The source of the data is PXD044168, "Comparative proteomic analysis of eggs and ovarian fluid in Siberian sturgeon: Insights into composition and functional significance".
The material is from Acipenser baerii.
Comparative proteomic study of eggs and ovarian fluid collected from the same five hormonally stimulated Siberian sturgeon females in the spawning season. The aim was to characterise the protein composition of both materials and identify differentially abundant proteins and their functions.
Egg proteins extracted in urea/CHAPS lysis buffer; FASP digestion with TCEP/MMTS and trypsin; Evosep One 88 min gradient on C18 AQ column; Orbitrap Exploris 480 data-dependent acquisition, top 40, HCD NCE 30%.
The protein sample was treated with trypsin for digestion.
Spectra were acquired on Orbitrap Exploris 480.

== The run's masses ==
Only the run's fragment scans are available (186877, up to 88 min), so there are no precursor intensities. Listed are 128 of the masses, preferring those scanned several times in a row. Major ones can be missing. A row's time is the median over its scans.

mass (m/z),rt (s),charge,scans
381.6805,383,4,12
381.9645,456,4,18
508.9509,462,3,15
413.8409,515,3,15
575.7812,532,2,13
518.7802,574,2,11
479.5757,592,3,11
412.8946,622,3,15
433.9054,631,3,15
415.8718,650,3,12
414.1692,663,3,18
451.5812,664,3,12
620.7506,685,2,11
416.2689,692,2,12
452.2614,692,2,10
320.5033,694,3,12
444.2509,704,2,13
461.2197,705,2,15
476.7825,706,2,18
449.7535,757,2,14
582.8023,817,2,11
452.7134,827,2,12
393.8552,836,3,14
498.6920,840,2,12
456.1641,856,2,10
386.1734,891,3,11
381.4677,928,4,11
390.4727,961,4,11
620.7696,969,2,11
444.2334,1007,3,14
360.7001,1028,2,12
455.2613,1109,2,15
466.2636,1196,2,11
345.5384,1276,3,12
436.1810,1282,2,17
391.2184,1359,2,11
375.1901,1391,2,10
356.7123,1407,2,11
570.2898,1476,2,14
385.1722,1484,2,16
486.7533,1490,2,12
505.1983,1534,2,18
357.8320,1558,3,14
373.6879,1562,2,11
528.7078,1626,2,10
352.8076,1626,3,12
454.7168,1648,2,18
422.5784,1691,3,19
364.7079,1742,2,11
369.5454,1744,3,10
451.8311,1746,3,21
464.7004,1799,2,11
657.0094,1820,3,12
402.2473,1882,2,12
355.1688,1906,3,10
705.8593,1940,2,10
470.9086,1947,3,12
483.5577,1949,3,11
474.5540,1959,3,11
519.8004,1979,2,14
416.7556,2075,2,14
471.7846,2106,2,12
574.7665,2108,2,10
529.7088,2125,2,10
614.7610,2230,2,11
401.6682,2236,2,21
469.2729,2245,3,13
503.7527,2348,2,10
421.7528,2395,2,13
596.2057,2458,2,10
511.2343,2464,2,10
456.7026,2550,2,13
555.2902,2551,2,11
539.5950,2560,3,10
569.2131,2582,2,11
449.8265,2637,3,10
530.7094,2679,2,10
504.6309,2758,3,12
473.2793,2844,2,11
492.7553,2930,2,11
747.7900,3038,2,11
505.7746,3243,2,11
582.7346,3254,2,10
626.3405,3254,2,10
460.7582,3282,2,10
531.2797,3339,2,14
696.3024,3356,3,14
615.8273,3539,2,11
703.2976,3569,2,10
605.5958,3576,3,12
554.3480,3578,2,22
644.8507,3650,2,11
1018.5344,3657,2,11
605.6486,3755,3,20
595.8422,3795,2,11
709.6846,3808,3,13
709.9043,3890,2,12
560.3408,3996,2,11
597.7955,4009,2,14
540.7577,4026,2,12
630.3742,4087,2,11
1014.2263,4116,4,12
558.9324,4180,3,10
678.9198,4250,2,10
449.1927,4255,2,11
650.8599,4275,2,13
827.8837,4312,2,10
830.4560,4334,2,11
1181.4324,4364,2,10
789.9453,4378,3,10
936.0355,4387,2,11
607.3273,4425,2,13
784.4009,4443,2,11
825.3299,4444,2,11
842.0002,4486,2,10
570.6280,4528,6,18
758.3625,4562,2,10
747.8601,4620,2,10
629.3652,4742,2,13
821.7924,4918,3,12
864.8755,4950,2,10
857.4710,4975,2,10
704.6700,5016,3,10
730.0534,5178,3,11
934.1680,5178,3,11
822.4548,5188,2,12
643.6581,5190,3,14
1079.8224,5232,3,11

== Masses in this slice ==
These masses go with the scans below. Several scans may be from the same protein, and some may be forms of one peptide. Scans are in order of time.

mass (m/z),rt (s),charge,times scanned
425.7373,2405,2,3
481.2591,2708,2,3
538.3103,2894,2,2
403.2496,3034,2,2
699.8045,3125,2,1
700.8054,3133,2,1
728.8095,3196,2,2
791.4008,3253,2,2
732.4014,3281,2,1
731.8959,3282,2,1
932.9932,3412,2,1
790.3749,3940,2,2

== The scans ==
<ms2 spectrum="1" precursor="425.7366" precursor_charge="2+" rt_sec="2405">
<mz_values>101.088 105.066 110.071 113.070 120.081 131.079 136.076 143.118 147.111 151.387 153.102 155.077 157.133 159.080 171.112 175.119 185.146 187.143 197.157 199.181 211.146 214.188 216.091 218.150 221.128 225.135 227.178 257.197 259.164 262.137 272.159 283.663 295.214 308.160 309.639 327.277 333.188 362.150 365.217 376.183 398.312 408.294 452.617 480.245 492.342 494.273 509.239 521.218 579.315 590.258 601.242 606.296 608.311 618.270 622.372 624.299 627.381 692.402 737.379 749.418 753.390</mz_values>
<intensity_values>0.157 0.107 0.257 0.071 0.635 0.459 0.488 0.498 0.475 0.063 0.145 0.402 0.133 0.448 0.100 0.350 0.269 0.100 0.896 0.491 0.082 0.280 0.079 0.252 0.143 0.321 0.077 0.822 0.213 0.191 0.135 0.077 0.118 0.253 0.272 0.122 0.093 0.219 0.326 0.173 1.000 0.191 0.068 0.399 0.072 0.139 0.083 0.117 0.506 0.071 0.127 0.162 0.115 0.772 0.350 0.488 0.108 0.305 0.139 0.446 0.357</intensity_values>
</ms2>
Sequence: TGLVDFAK (confident, 99%)
Matched peaks: 147.111: y1; 218.150: y2; 365.217: y3; 480.245: y4; 579.315: y5; 692.402: y6; 749.418: y7; 272.159: b3; 120.081: imm F

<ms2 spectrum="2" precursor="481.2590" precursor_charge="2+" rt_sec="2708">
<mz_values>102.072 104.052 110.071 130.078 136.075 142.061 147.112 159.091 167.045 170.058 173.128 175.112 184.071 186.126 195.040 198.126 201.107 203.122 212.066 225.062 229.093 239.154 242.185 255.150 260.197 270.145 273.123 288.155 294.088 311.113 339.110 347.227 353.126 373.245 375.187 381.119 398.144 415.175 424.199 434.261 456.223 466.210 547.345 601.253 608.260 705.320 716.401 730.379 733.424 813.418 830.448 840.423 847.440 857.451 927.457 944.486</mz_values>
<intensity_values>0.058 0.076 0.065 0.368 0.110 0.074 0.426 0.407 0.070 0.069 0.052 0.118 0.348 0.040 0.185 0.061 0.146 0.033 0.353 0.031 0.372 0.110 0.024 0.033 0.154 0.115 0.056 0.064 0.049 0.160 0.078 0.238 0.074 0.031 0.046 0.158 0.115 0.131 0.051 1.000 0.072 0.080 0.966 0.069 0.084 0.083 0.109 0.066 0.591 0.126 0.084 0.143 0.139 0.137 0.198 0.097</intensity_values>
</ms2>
Sequence: NNWISSLK (confident, 99%)
Matched peaks: 147.112: y1; 260.197: y2; 347.227: y3; 434.261: y4; 547.345: y5; 733.424: y6; 229.093: b2; 415.175: b3; 242.185: y2-18; 716.401: y6-17; 830.448: y7-17; 212.066: b2-17; 398.144: b3-17; 270.145: internal ISS-18; 288.155: internal ISS; 159.091: imm W

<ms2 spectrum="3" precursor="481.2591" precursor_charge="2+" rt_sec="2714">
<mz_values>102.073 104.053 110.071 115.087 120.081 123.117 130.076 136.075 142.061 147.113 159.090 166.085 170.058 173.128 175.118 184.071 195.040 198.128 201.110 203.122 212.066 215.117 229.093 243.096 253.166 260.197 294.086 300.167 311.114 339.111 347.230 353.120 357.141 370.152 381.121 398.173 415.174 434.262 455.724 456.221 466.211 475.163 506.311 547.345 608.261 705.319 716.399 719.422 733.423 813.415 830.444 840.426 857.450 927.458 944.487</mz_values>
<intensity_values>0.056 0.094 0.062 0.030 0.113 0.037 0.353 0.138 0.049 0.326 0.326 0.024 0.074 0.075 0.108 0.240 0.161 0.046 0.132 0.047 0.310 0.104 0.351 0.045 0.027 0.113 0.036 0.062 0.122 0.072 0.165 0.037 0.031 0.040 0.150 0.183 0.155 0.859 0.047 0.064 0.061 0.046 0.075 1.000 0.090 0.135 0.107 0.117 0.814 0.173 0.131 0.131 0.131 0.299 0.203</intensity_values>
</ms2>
Same precursor as scan 2 and at about the same time. Shared peaks include scan 2's b2, b3, y1, y2, y3, y4, y5 and y6.
Sequence: NNWISSLK (confident, 99%)
Matched peaks: 147.113: y1; 260.197: y2; 347.230: y3; 434.262: y4; 547.345: y5; 733.423: y6; 229.093: b2; 415.174: b3; 716.399: y6-17; 830.444: y7-17; 212.066: b2-17; 159.090: imm W

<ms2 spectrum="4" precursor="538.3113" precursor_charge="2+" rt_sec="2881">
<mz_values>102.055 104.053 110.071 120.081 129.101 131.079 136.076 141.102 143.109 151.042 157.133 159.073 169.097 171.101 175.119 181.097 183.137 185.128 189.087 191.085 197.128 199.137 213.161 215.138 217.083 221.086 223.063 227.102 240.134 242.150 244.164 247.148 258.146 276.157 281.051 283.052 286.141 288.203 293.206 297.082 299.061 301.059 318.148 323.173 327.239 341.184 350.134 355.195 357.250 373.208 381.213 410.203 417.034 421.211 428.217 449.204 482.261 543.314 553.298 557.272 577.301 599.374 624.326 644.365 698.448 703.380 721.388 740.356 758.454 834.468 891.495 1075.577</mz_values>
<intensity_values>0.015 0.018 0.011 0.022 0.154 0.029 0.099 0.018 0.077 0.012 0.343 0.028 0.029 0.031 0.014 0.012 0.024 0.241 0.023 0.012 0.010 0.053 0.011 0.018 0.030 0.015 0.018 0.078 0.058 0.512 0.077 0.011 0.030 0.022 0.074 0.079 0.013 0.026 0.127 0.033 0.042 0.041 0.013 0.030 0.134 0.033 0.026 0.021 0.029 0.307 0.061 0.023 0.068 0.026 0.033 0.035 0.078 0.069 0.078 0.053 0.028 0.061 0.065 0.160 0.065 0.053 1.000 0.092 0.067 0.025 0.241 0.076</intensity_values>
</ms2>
Sequence: ALGLPAATSFK (confident, 99%)
Matched peaks: 381.213: y3; 482.261: y4; 553.298: y5; 721.388: y7; 834.468: y8; 891.495: y9; 185.128: b2; 242.150: b3; 129.101: y1-18; 703.380: y7-18; 157.133: a2; 141.102: internal PA-28; 169.097: internal PA; 189.087: internal TS; 240.134: internal PAA; 341.184: internal PAAT; 428.217: internal PAATS; 120.081: imm F
Looks chimeric with: YKYEGVILTGLPEK [z=3] - 276.157: y2; 373.208: y3; 543.314: y5; 644.365: y6; 740.356: b6

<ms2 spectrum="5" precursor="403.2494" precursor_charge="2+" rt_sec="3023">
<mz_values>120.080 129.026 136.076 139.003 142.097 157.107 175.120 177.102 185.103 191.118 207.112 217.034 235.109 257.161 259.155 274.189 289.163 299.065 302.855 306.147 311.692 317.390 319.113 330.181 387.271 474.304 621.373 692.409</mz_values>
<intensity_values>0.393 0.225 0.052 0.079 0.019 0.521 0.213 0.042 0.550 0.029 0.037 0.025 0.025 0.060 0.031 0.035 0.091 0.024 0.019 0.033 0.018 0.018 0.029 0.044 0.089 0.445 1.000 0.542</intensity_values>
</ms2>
Sequence: LAFSLVR (confident, 99%)
Matched peaks: 175.120: y1; 274.189: y2; 387.271: y3; 474.304: y4; 621.373: y5; 692.409: y6; 157.107: y1-18; 257.161: y2-17; 207.112: internal FS-28; 235.109: internal FS; 306.147: internal AFS; 120.080: imm F

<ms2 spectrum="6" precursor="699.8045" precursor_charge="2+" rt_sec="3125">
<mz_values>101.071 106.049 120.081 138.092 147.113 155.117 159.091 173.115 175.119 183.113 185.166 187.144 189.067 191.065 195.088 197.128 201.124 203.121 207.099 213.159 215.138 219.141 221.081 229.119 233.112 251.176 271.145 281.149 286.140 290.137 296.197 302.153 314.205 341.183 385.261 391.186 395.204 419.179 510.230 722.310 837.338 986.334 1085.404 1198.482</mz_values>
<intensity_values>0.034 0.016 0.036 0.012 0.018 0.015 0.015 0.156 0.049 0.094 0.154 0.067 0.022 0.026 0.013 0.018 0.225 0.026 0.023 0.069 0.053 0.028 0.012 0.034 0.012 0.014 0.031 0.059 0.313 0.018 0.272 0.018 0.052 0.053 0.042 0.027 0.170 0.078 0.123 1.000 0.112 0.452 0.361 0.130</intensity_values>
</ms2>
Sequence: VTIVC(+45.99)DPDDYGR (confident, 99%)
Matched peaks: 175.119: y1; 395.204: y3; 510.230: y4; 722.310: y6; 837.338: y7; 986.334: y8; 1085.404: y9; 1198.482: y10; 201.124: b2; 314.205: b3; 183.113: b2-18; 296.197: b3-18; 185.166: internal IV-28; 187.144: internal TI-28; 197.128: internal TI-18; 213.159: internal IV; 215.138: internal TI

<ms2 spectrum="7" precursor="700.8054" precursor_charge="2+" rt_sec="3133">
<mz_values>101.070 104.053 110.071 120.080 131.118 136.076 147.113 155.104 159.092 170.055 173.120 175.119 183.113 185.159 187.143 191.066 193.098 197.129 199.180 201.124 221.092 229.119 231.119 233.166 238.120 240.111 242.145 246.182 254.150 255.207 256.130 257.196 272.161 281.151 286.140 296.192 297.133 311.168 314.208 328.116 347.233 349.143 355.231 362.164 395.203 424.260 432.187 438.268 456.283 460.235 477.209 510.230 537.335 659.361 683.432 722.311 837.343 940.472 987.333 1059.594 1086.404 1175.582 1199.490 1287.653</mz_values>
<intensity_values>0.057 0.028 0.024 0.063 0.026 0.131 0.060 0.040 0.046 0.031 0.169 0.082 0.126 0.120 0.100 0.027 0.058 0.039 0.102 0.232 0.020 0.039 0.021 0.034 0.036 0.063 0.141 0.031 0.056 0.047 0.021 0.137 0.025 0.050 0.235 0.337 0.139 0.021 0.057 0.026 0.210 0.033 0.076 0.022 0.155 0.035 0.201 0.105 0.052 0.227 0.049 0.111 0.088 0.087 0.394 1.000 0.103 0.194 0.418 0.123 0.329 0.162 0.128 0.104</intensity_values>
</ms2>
Sequence: VTIVC(+45.99)DPDDYGR with an M+2 precursor (confident, 99%)
Matched peaks: 175.119: y1; 395.203: y3; 510.230: y4; 722.311: y6; 837.343: y7; 201.124: b2; 314.208: b3; 183.113: b2-18; 328.116: internal DPD; 136.076: imm Y

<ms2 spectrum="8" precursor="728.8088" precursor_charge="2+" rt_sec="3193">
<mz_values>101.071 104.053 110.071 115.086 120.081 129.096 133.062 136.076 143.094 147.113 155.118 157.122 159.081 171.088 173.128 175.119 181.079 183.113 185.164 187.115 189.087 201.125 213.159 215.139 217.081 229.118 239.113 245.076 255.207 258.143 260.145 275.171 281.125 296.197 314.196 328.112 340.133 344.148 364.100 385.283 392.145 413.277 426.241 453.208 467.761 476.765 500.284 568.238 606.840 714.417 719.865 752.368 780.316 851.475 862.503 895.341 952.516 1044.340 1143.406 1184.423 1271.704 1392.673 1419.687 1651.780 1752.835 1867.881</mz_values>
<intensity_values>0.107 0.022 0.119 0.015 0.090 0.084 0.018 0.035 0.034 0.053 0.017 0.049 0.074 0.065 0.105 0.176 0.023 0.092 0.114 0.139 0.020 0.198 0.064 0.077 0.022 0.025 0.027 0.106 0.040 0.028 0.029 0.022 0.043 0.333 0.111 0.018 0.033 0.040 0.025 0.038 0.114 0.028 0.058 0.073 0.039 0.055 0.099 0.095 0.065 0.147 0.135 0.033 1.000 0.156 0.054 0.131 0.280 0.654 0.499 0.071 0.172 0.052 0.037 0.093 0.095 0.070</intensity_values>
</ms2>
Sequence: VTIVC(+45.99)DPDDYDR (confident, 99%)
Matched peaks: 175.119: y1; 453.208: y3; 568.238: y4; 780.316: y6; 895.341: y7; 1044.340: y8; 1143.406: y9; 201.125: b2; 413.277: b4; 183.113: b2-18; 296.197: b3-18; 173.128: a2; 385.283: a4; 185.164: internal IV-28; 213.159: internal IV; 215.139: internal TI; 328.112: internal DPD; 364.100: internal VC(+45.99)D; 136.076: imm Y

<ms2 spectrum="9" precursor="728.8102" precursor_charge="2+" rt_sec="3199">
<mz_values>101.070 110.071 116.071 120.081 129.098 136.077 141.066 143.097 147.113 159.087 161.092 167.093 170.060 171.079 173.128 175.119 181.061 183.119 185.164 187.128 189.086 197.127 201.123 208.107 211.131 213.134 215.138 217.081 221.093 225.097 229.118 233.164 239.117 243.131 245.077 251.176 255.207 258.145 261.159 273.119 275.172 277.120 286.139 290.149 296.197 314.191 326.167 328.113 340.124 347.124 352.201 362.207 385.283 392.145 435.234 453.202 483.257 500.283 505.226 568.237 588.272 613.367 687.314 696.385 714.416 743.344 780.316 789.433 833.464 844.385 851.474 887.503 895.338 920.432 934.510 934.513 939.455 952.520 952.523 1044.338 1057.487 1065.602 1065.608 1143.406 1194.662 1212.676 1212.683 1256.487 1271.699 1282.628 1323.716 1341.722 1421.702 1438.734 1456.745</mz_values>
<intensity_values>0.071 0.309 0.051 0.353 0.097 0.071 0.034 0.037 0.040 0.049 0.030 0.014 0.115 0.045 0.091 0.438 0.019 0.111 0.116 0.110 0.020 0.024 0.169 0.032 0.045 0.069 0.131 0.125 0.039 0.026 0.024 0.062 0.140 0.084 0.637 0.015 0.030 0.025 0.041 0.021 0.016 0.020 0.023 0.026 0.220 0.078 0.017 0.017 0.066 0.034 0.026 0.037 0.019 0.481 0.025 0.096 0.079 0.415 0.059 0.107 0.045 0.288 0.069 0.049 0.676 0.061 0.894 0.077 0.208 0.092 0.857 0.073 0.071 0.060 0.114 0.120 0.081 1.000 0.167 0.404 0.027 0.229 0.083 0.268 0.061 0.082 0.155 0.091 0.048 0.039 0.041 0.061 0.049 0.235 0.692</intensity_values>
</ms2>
Same precursor as scan 8 and at about the same time. The peaks in common include scan 8's b2, y1, y4, y6, y7, y8 and y9.
Sequence: VTIVC(+45.99)DPDDYDR (confident, 99%)
Matched peaks: 175.119: y1; 290.149: y2; 568.237: y4; 780.316: y6; 895.338: y7; 1044.338: y8; 1143.406: y9; 1256.487: y10; 201.123: b2; 273.119: y2-17; 296.197: b3-18; 173.128: a2; 328.113: internal DPD; 136.077: imm Y

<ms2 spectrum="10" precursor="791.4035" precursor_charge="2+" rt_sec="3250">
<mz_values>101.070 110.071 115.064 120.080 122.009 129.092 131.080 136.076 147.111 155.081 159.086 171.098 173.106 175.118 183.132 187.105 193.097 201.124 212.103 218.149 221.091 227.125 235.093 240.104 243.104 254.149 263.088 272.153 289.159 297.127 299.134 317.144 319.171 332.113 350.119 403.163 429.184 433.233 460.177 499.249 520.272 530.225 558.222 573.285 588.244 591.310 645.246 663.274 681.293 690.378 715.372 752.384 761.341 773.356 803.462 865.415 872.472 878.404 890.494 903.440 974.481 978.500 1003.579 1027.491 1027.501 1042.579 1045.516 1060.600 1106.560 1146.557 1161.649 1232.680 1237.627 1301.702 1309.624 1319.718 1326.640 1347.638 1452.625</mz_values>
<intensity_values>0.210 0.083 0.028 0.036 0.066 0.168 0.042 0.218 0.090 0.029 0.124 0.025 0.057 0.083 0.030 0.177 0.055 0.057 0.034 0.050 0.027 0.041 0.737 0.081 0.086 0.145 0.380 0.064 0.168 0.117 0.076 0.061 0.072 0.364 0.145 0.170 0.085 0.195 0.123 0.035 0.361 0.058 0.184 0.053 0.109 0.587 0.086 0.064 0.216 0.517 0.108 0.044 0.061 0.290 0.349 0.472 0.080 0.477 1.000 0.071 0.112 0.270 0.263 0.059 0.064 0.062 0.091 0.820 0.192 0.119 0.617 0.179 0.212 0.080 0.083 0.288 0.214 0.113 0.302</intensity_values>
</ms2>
Sequence: C(+45.99)LSATGLSLVASGGTAK (confident, 99%)
Matched peaks: 147.111: y1; 218.149: y2; 520.272: y6; 591.310: y7; 690.378: y8; 803.462: y9; 890.494: y10; 1003.579: y11; 1060.600: y12; 1161.649: y13; 1232.680: y14; 1319.718: y15; 263.088: b2; 350.119: b3; 201.124: y2-17; 1042.579: y12-18; 1301.702: y15-18; 332.113: b3-18; 122.009: a1; 235.093: a2; 317.144: internal SATG
Looks chimeric with: QQGYQIAIYNDNR [z=2] - 175.118: y1; 289.159: y2; 681.293: y5; 865.415: y7; 978.500: y8; 1106.560: y9; 1326.640: y11

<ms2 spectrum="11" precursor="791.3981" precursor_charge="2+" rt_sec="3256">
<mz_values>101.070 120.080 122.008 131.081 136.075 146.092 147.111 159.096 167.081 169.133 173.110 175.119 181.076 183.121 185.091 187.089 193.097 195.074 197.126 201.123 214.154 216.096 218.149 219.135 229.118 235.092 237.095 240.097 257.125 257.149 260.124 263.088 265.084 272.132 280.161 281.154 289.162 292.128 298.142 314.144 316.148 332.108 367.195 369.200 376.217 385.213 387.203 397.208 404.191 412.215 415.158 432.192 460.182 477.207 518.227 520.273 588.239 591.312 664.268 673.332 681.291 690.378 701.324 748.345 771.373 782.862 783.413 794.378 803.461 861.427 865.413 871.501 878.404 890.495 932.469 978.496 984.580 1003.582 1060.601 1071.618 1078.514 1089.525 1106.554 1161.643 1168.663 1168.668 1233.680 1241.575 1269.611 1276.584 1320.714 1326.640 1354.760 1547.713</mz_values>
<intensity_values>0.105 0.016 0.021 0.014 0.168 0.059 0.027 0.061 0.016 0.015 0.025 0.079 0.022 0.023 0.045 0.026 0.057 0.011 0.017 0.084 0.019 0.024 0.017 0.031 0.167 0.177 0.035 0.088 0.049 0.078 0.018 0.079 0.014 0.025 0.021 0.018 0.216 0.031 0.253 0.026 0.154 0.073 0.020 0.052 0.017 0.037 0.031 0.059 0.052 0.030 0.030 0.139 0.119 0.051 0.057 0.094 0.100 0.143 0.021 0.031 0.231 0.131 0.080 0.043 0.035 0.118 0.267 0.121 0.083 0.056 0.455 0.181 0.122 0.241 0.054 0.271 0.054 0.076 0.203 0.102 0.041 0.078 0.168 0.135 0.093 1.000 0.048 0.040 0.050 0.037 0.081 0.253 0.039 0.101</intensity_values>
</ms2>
Same precursor as scan 10 and at about the same time. Shared peaks include that scan's y6, y7, y8, y9, y10, y11, y12 and y13.
Sequence: C(+45.99)LSATGLSLVASGGTAK (fairly confident, 90%)
Matched peaks: 147.111: y1; 218.149: y2; 376.217: y4; 520.273: y6; 591.312: y7; 690.378: y8; 803.461: y9; 890.495: y10; 1003.582: y11; 1060.601: y12; 1161.643: y13; 263.088: b2; 201.123: y2-17; 332.108: b3-18; 122.008: a1; 235.092: a2
Looks chimeric with: QQGYQIAIYNDNR [z=2] - 175.119: y1; 257.125: b2; 289.162: y2; 314.144: b3; 404.191: y3; 477.207: b4; 681.291: y5; 794.378: y6; 865.413: y7; 978.496: y8; 1106.554: y9; 1326.640: y11

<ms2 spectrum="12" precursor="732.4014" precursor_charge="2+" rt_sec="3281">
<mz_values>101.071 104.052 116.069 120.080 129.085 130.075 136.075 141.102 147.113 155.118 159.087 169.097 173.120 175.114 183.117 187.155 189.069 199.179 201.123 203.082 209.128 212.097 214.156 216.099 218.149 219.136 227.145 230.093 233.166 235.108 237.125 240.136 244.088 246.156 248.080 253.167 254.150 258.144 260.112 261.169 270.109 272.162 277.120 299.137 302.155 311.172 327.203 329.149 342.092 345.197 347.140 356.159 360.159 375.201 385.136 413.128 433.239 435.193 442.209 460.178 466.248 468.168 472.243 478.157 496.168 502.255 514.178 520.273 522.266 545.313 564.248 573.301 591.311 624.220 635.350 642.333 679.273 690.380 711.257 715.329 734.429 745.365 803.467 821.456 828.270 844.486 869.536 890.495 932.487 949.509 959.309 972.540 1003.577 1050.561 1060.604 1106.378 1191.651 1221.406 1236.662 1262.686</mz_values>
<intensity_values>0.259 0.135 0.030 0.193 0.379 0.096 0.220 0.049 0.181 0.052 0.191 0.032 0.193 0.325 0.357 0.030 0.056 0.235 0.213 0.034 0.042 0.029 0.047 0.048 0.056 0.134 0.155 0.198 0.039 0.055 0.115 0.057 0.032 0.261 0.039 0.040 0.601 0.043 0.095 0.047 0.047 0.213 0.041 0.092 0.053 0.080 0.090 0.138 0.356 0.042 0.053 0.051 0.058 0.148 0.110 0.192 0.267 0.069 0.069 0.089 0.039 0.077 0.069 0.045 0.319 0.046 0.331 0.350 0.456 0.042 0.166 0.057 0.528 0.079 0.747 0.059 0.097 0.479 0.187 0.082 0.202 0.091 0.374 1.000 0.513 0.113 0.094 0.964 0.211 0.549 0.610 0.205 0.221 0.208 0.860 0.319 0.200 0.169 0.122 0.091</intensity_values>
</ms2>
Sequence: LSAMGLSLVASGGTAK with an M+1 precursor (confident, 99%)
Matched peaks: 147.113: y1; 218.149: y2; 433.239: y5; 520.273: y6; 591.311: y7; 690.380: y8; 803.467: y9; 890.495: y10; 1003.577: y11; 1060.604: y12; 1191.651: y13; 1262.686: y14; 201.123: b2; 272.162: b3; 573.301: b6; 502.255: y6-18; 254.150: b3-18; 442.209: b5-18; 642.333: b7-18; 545.313: a6; 216.099: internal ASG; 240.136: internal GLS-18; 258.144: internal GLS; 302.155: internal MGL; 347.140: internal SAMG; 104.052: imm M

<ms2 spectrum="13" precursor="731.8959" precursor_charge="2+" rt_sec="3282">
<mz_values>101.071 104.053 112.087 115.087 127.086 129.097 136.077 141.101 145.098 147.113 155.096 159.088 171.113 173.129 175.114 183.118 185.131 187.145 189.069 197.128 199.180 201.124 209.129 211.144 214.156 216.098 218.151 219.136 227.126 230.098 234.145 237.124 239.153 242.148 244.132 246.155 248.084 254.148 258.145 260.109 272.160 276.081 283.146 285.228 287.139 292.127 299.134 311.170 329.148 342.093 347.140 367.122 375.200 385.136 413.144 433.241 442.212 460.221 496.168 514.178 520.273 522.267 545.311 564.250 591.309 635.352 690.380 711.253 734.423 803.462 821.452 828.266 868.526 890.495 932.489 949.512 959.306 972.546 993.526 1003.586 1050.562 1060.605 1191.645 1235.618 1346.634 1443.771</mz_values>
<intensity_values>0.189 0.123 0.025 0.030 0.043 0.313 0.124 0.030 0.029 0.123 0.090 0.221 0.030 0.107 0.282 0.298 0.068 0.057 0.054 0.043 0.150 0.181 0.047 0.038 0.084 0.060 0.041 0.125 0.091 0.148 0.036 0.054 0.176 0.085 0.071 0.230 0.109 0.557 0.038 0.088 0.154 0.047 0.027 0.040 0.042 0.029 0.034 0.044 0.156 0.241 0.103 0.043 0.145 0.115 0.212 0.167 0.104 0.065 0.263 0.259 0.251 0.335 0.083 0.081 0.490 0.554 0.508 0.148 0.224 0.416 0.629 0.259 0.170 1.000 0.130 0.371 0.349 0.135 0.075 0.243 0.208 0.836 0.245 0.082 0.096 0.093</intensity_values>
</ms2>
Sequence: LSAMGLSLVASGGTAK (fairly confident, 90%)
Matched peaks: 147.113: y1; 218.151: y2; 433.241: y5; 520.273: y6; 591.309: y7; 690.380: y8; 803.462: y9; 890.495: y10; 1003.586: y11; 1060.605: y12; 1191.645: y13; 201.124: b2; 272.160: b3; 460.221: b5; 254.148: b3-18; 442.212: b5-18; 173.129: a2; 216.098: internal ASG; 258.145: internal GLS; 260.109: internal AMG; 347.140: internal SAMG; 104.053: imm M

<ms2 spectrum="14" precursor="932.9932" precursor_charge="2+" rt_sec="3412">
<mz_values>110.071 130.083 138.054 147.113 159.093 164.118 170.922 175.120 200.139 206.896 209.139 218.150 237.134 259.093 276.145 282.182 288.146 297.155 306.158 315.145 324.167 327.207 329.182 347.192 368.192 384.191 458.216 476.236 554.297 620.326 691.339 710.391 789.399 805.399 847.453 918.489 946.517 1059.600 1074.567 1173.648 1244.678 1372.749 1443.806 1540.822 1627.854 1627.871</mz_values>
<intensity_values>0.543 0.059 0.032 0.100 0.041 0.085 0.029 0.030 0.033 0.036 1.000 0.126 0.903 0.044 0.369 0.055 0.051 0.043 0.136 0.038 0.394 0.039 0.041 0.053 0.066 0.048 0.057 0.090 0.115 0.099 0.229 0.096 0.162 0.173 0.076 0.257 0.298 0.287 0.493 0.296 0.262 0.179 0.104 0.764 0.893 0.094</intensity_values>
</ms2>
Sequence: HVSPAGAAVGVLLSEEEAK with an M+1 precursor (confident, 98%)
Matched peaks: 147.113: y1; 218.150: y2; 347.192: y3; 476.236: y4; 805.399: y7; 918.489: y8; 1074.567: y10; 1173.648: y11; 1244.678: y12; 1372.749: y14; 1540.822: y16; 1627.854: y17; 237.134: b2; 324.167: b3; 620.326: b7; 691.339: b8; 847.453: b10; 946.517: b11; 1059.600: b12; 200.139: y2-18; 329.182: y3-18; 458.216: y4-18; 306.158: b3-18; 209.139: a2; 259.093: internal EE; 297.155: internal PAGA; 327.207: internal AVGV; 368.192: internal PAGAA; 110.071: imm H

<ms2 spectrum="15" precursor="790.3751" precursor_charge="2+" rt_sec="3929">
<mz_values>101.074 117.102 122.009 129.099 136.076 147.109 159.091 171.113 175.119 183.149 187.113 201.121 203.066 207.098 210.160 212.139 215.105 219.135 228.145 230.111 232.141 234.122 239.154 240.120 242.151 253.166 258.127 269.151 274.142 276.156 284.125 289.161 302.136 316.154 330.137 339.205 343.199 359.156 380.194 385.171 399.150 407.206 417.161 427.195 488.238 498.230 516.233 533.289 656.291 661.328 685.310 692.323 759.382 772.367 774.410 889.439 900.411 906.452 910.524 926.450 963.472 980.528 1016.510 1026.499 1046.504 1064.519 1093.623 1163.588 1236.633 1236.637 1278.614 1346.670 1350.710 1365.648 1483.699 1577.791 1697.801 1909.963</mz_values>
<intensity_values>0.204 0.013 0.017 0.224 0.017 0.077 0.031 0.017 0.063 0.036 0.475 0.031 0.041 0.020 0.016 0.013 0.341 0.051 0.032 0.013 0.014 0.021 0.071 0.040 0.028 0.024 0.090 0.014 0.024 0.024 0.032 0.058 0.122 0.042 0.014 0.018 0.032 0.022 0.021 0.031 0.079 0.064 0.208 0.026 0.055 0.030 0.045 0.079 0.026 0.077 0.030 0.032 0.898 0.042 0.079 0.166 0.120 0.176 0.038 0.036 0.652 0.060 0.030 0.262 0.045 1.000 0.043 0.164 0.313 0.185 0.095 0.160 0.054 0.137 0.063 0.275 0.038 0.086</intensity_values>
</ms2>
Sequence: DVSDVTGFPEMLGGR (confident, 99%)
Matched peaks: 175.119: y1; 232.141: y2; 289.161: y3; 533.289: y5; 759.382: y7; 380.194: y7^2; 906.452: y8; 963.472: y9; 1064.519: y10; 1163.588: y11; 1278.614: y12; 1365.648: y13; 215.105: b2; 302.136: b3; 417.161: b4; 516.233: b5; 1046.504: y10-18; 284.125: b3-18; 399.150: b4-18; 656.291: b7-18; 900.411: b9-18; 274.142: a3; 488.238: a5; 171.113: internal LG; 203.066: internal SD

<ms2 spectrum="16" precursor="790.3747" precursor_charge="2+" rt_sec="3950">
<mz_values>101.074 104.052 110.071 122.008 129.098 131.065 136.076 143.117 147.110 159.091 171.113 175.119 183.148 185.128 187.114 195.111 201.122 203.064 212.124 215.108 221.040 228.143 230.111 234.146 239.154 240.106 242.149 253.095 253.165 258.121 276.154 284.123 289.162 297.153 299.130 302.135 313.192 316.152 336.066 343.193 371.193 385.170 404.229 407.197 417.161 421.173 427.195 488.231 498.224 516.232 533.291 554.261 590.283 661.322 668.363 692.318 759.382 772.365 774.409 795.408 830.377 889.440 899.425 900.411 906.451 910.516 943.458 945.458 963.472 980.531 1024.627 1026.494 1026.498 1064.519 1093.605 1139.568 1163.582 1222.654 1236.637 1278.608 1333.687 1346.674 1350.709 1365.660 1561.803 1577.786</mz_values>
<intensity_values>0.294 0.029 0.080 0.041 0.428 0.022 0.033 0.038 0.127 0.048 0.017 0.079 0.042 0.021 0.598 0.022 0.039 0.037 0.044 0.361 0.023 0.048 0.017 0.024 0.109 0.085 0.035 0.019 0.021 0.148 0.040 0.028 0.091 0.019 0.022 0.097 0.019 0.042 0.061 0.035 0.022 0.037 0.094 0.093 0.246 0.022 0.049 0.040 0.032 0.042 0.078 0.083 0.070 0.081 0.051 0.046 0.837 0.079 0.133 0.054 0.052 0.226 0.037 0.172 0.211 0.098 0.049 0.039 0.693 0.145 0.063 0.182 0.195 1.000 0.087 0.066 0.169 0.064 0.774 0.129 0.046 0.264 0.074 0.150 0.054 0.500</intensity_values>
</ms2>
Same precursor as scan 15 and at about the same time. Shared peaks include that scan's y5, y7, y8, y9, y10, y11, y12 and y13.
Sequence: DVSDVTGFPEMLGGR (confident, 99%)
Matched peaks: 175.119: y1; 289.162: y3; 533.291: y5; 759.382: y7; 906.451: y8; 963.472: y9; 1064.519: y10; 1163.582: y11; 1278.608: y12; 1365.660: y13; 302.135: b3; 417.161: b4; 516.232: b5; 371.193: y7-18^2; 945.458: y9-18; 284.123: b3-18; 498.224: b5-18; 900.411: b9-18; 488.231: a5; 316.152: internal DVT; 104.052: imm M

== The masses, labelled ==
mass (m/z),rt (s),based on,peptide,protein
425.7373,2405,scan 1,TGLVDFAK,Bifunctional purine biosynthesis protein ATIC (A0A444UQ33)
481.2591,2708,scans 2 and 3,NNWISSLK,a variant or close relative of Bifunctional purine biosynthesis protein ATIC (A0A444UQ33)
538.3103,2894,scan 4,ALGLPAATSFK,Bifunctional purine biosynthesis protein ATIC (A0A444UQ33)
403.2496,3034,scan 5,LAFSLVR,Bifunctional purine biosynthesis protein ATIC (A0A444UQ33)
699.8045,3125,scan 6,VTIVC(+45.99)DPDDYGR,Bifunctional purine biosynthesis protein ATIC (A0A444UQ33)
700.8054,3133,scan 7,VTIVC(+45.99)DPDDYGR with an M+2 precursor,Bifunctional purine biosynthesis protein ATIC (A0A444UQ33)
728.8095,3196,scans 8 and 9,VTIVC(+45.99)DPDDYDR,a variant or close relative of Bifunctional purine biosynthesis protein ATIC (A0A444UQ33)
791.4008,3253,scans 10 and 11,C(+45.99)LSATGLSLVASGGTAK,Bifunctional purine biosynthesis protein ATIC (A0A444UQ33)
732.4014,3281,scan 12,LSAMGLSLVASGGTAK with an M+1 precursor,a variant or close relative of Bifunctional purine biosynthesis protein ATIC (A0A444UQ33)
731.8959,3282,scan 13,LSAMGLSLVASGGTAK,a variant or close relative of Bifunctional purine biosynthesis protein ATIC (A0A444UQ33)
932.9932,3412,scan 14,HVSPAGAAVGVLLSEEEAK with an M+1 precursor,Bifunctional purine biosynthesis protein ATIC (A0A444UQ33)
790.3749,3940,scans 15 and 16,DVSDVTGFPEMLGGR,Bifunctional purine biosynthesis protein ATIC (A0A444UQ33)

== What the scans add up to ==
- Scans 1, 2, 3, 4, 5, 6, 7, 8, 9, 10, 11, 12, 13, 14, 15 and 16: 10 peptides of Bifunctional purine biosynthesis protein ATIC (EOD39_3103, A0A444UQ33, Acipenser ruthenus) or of its close relatives.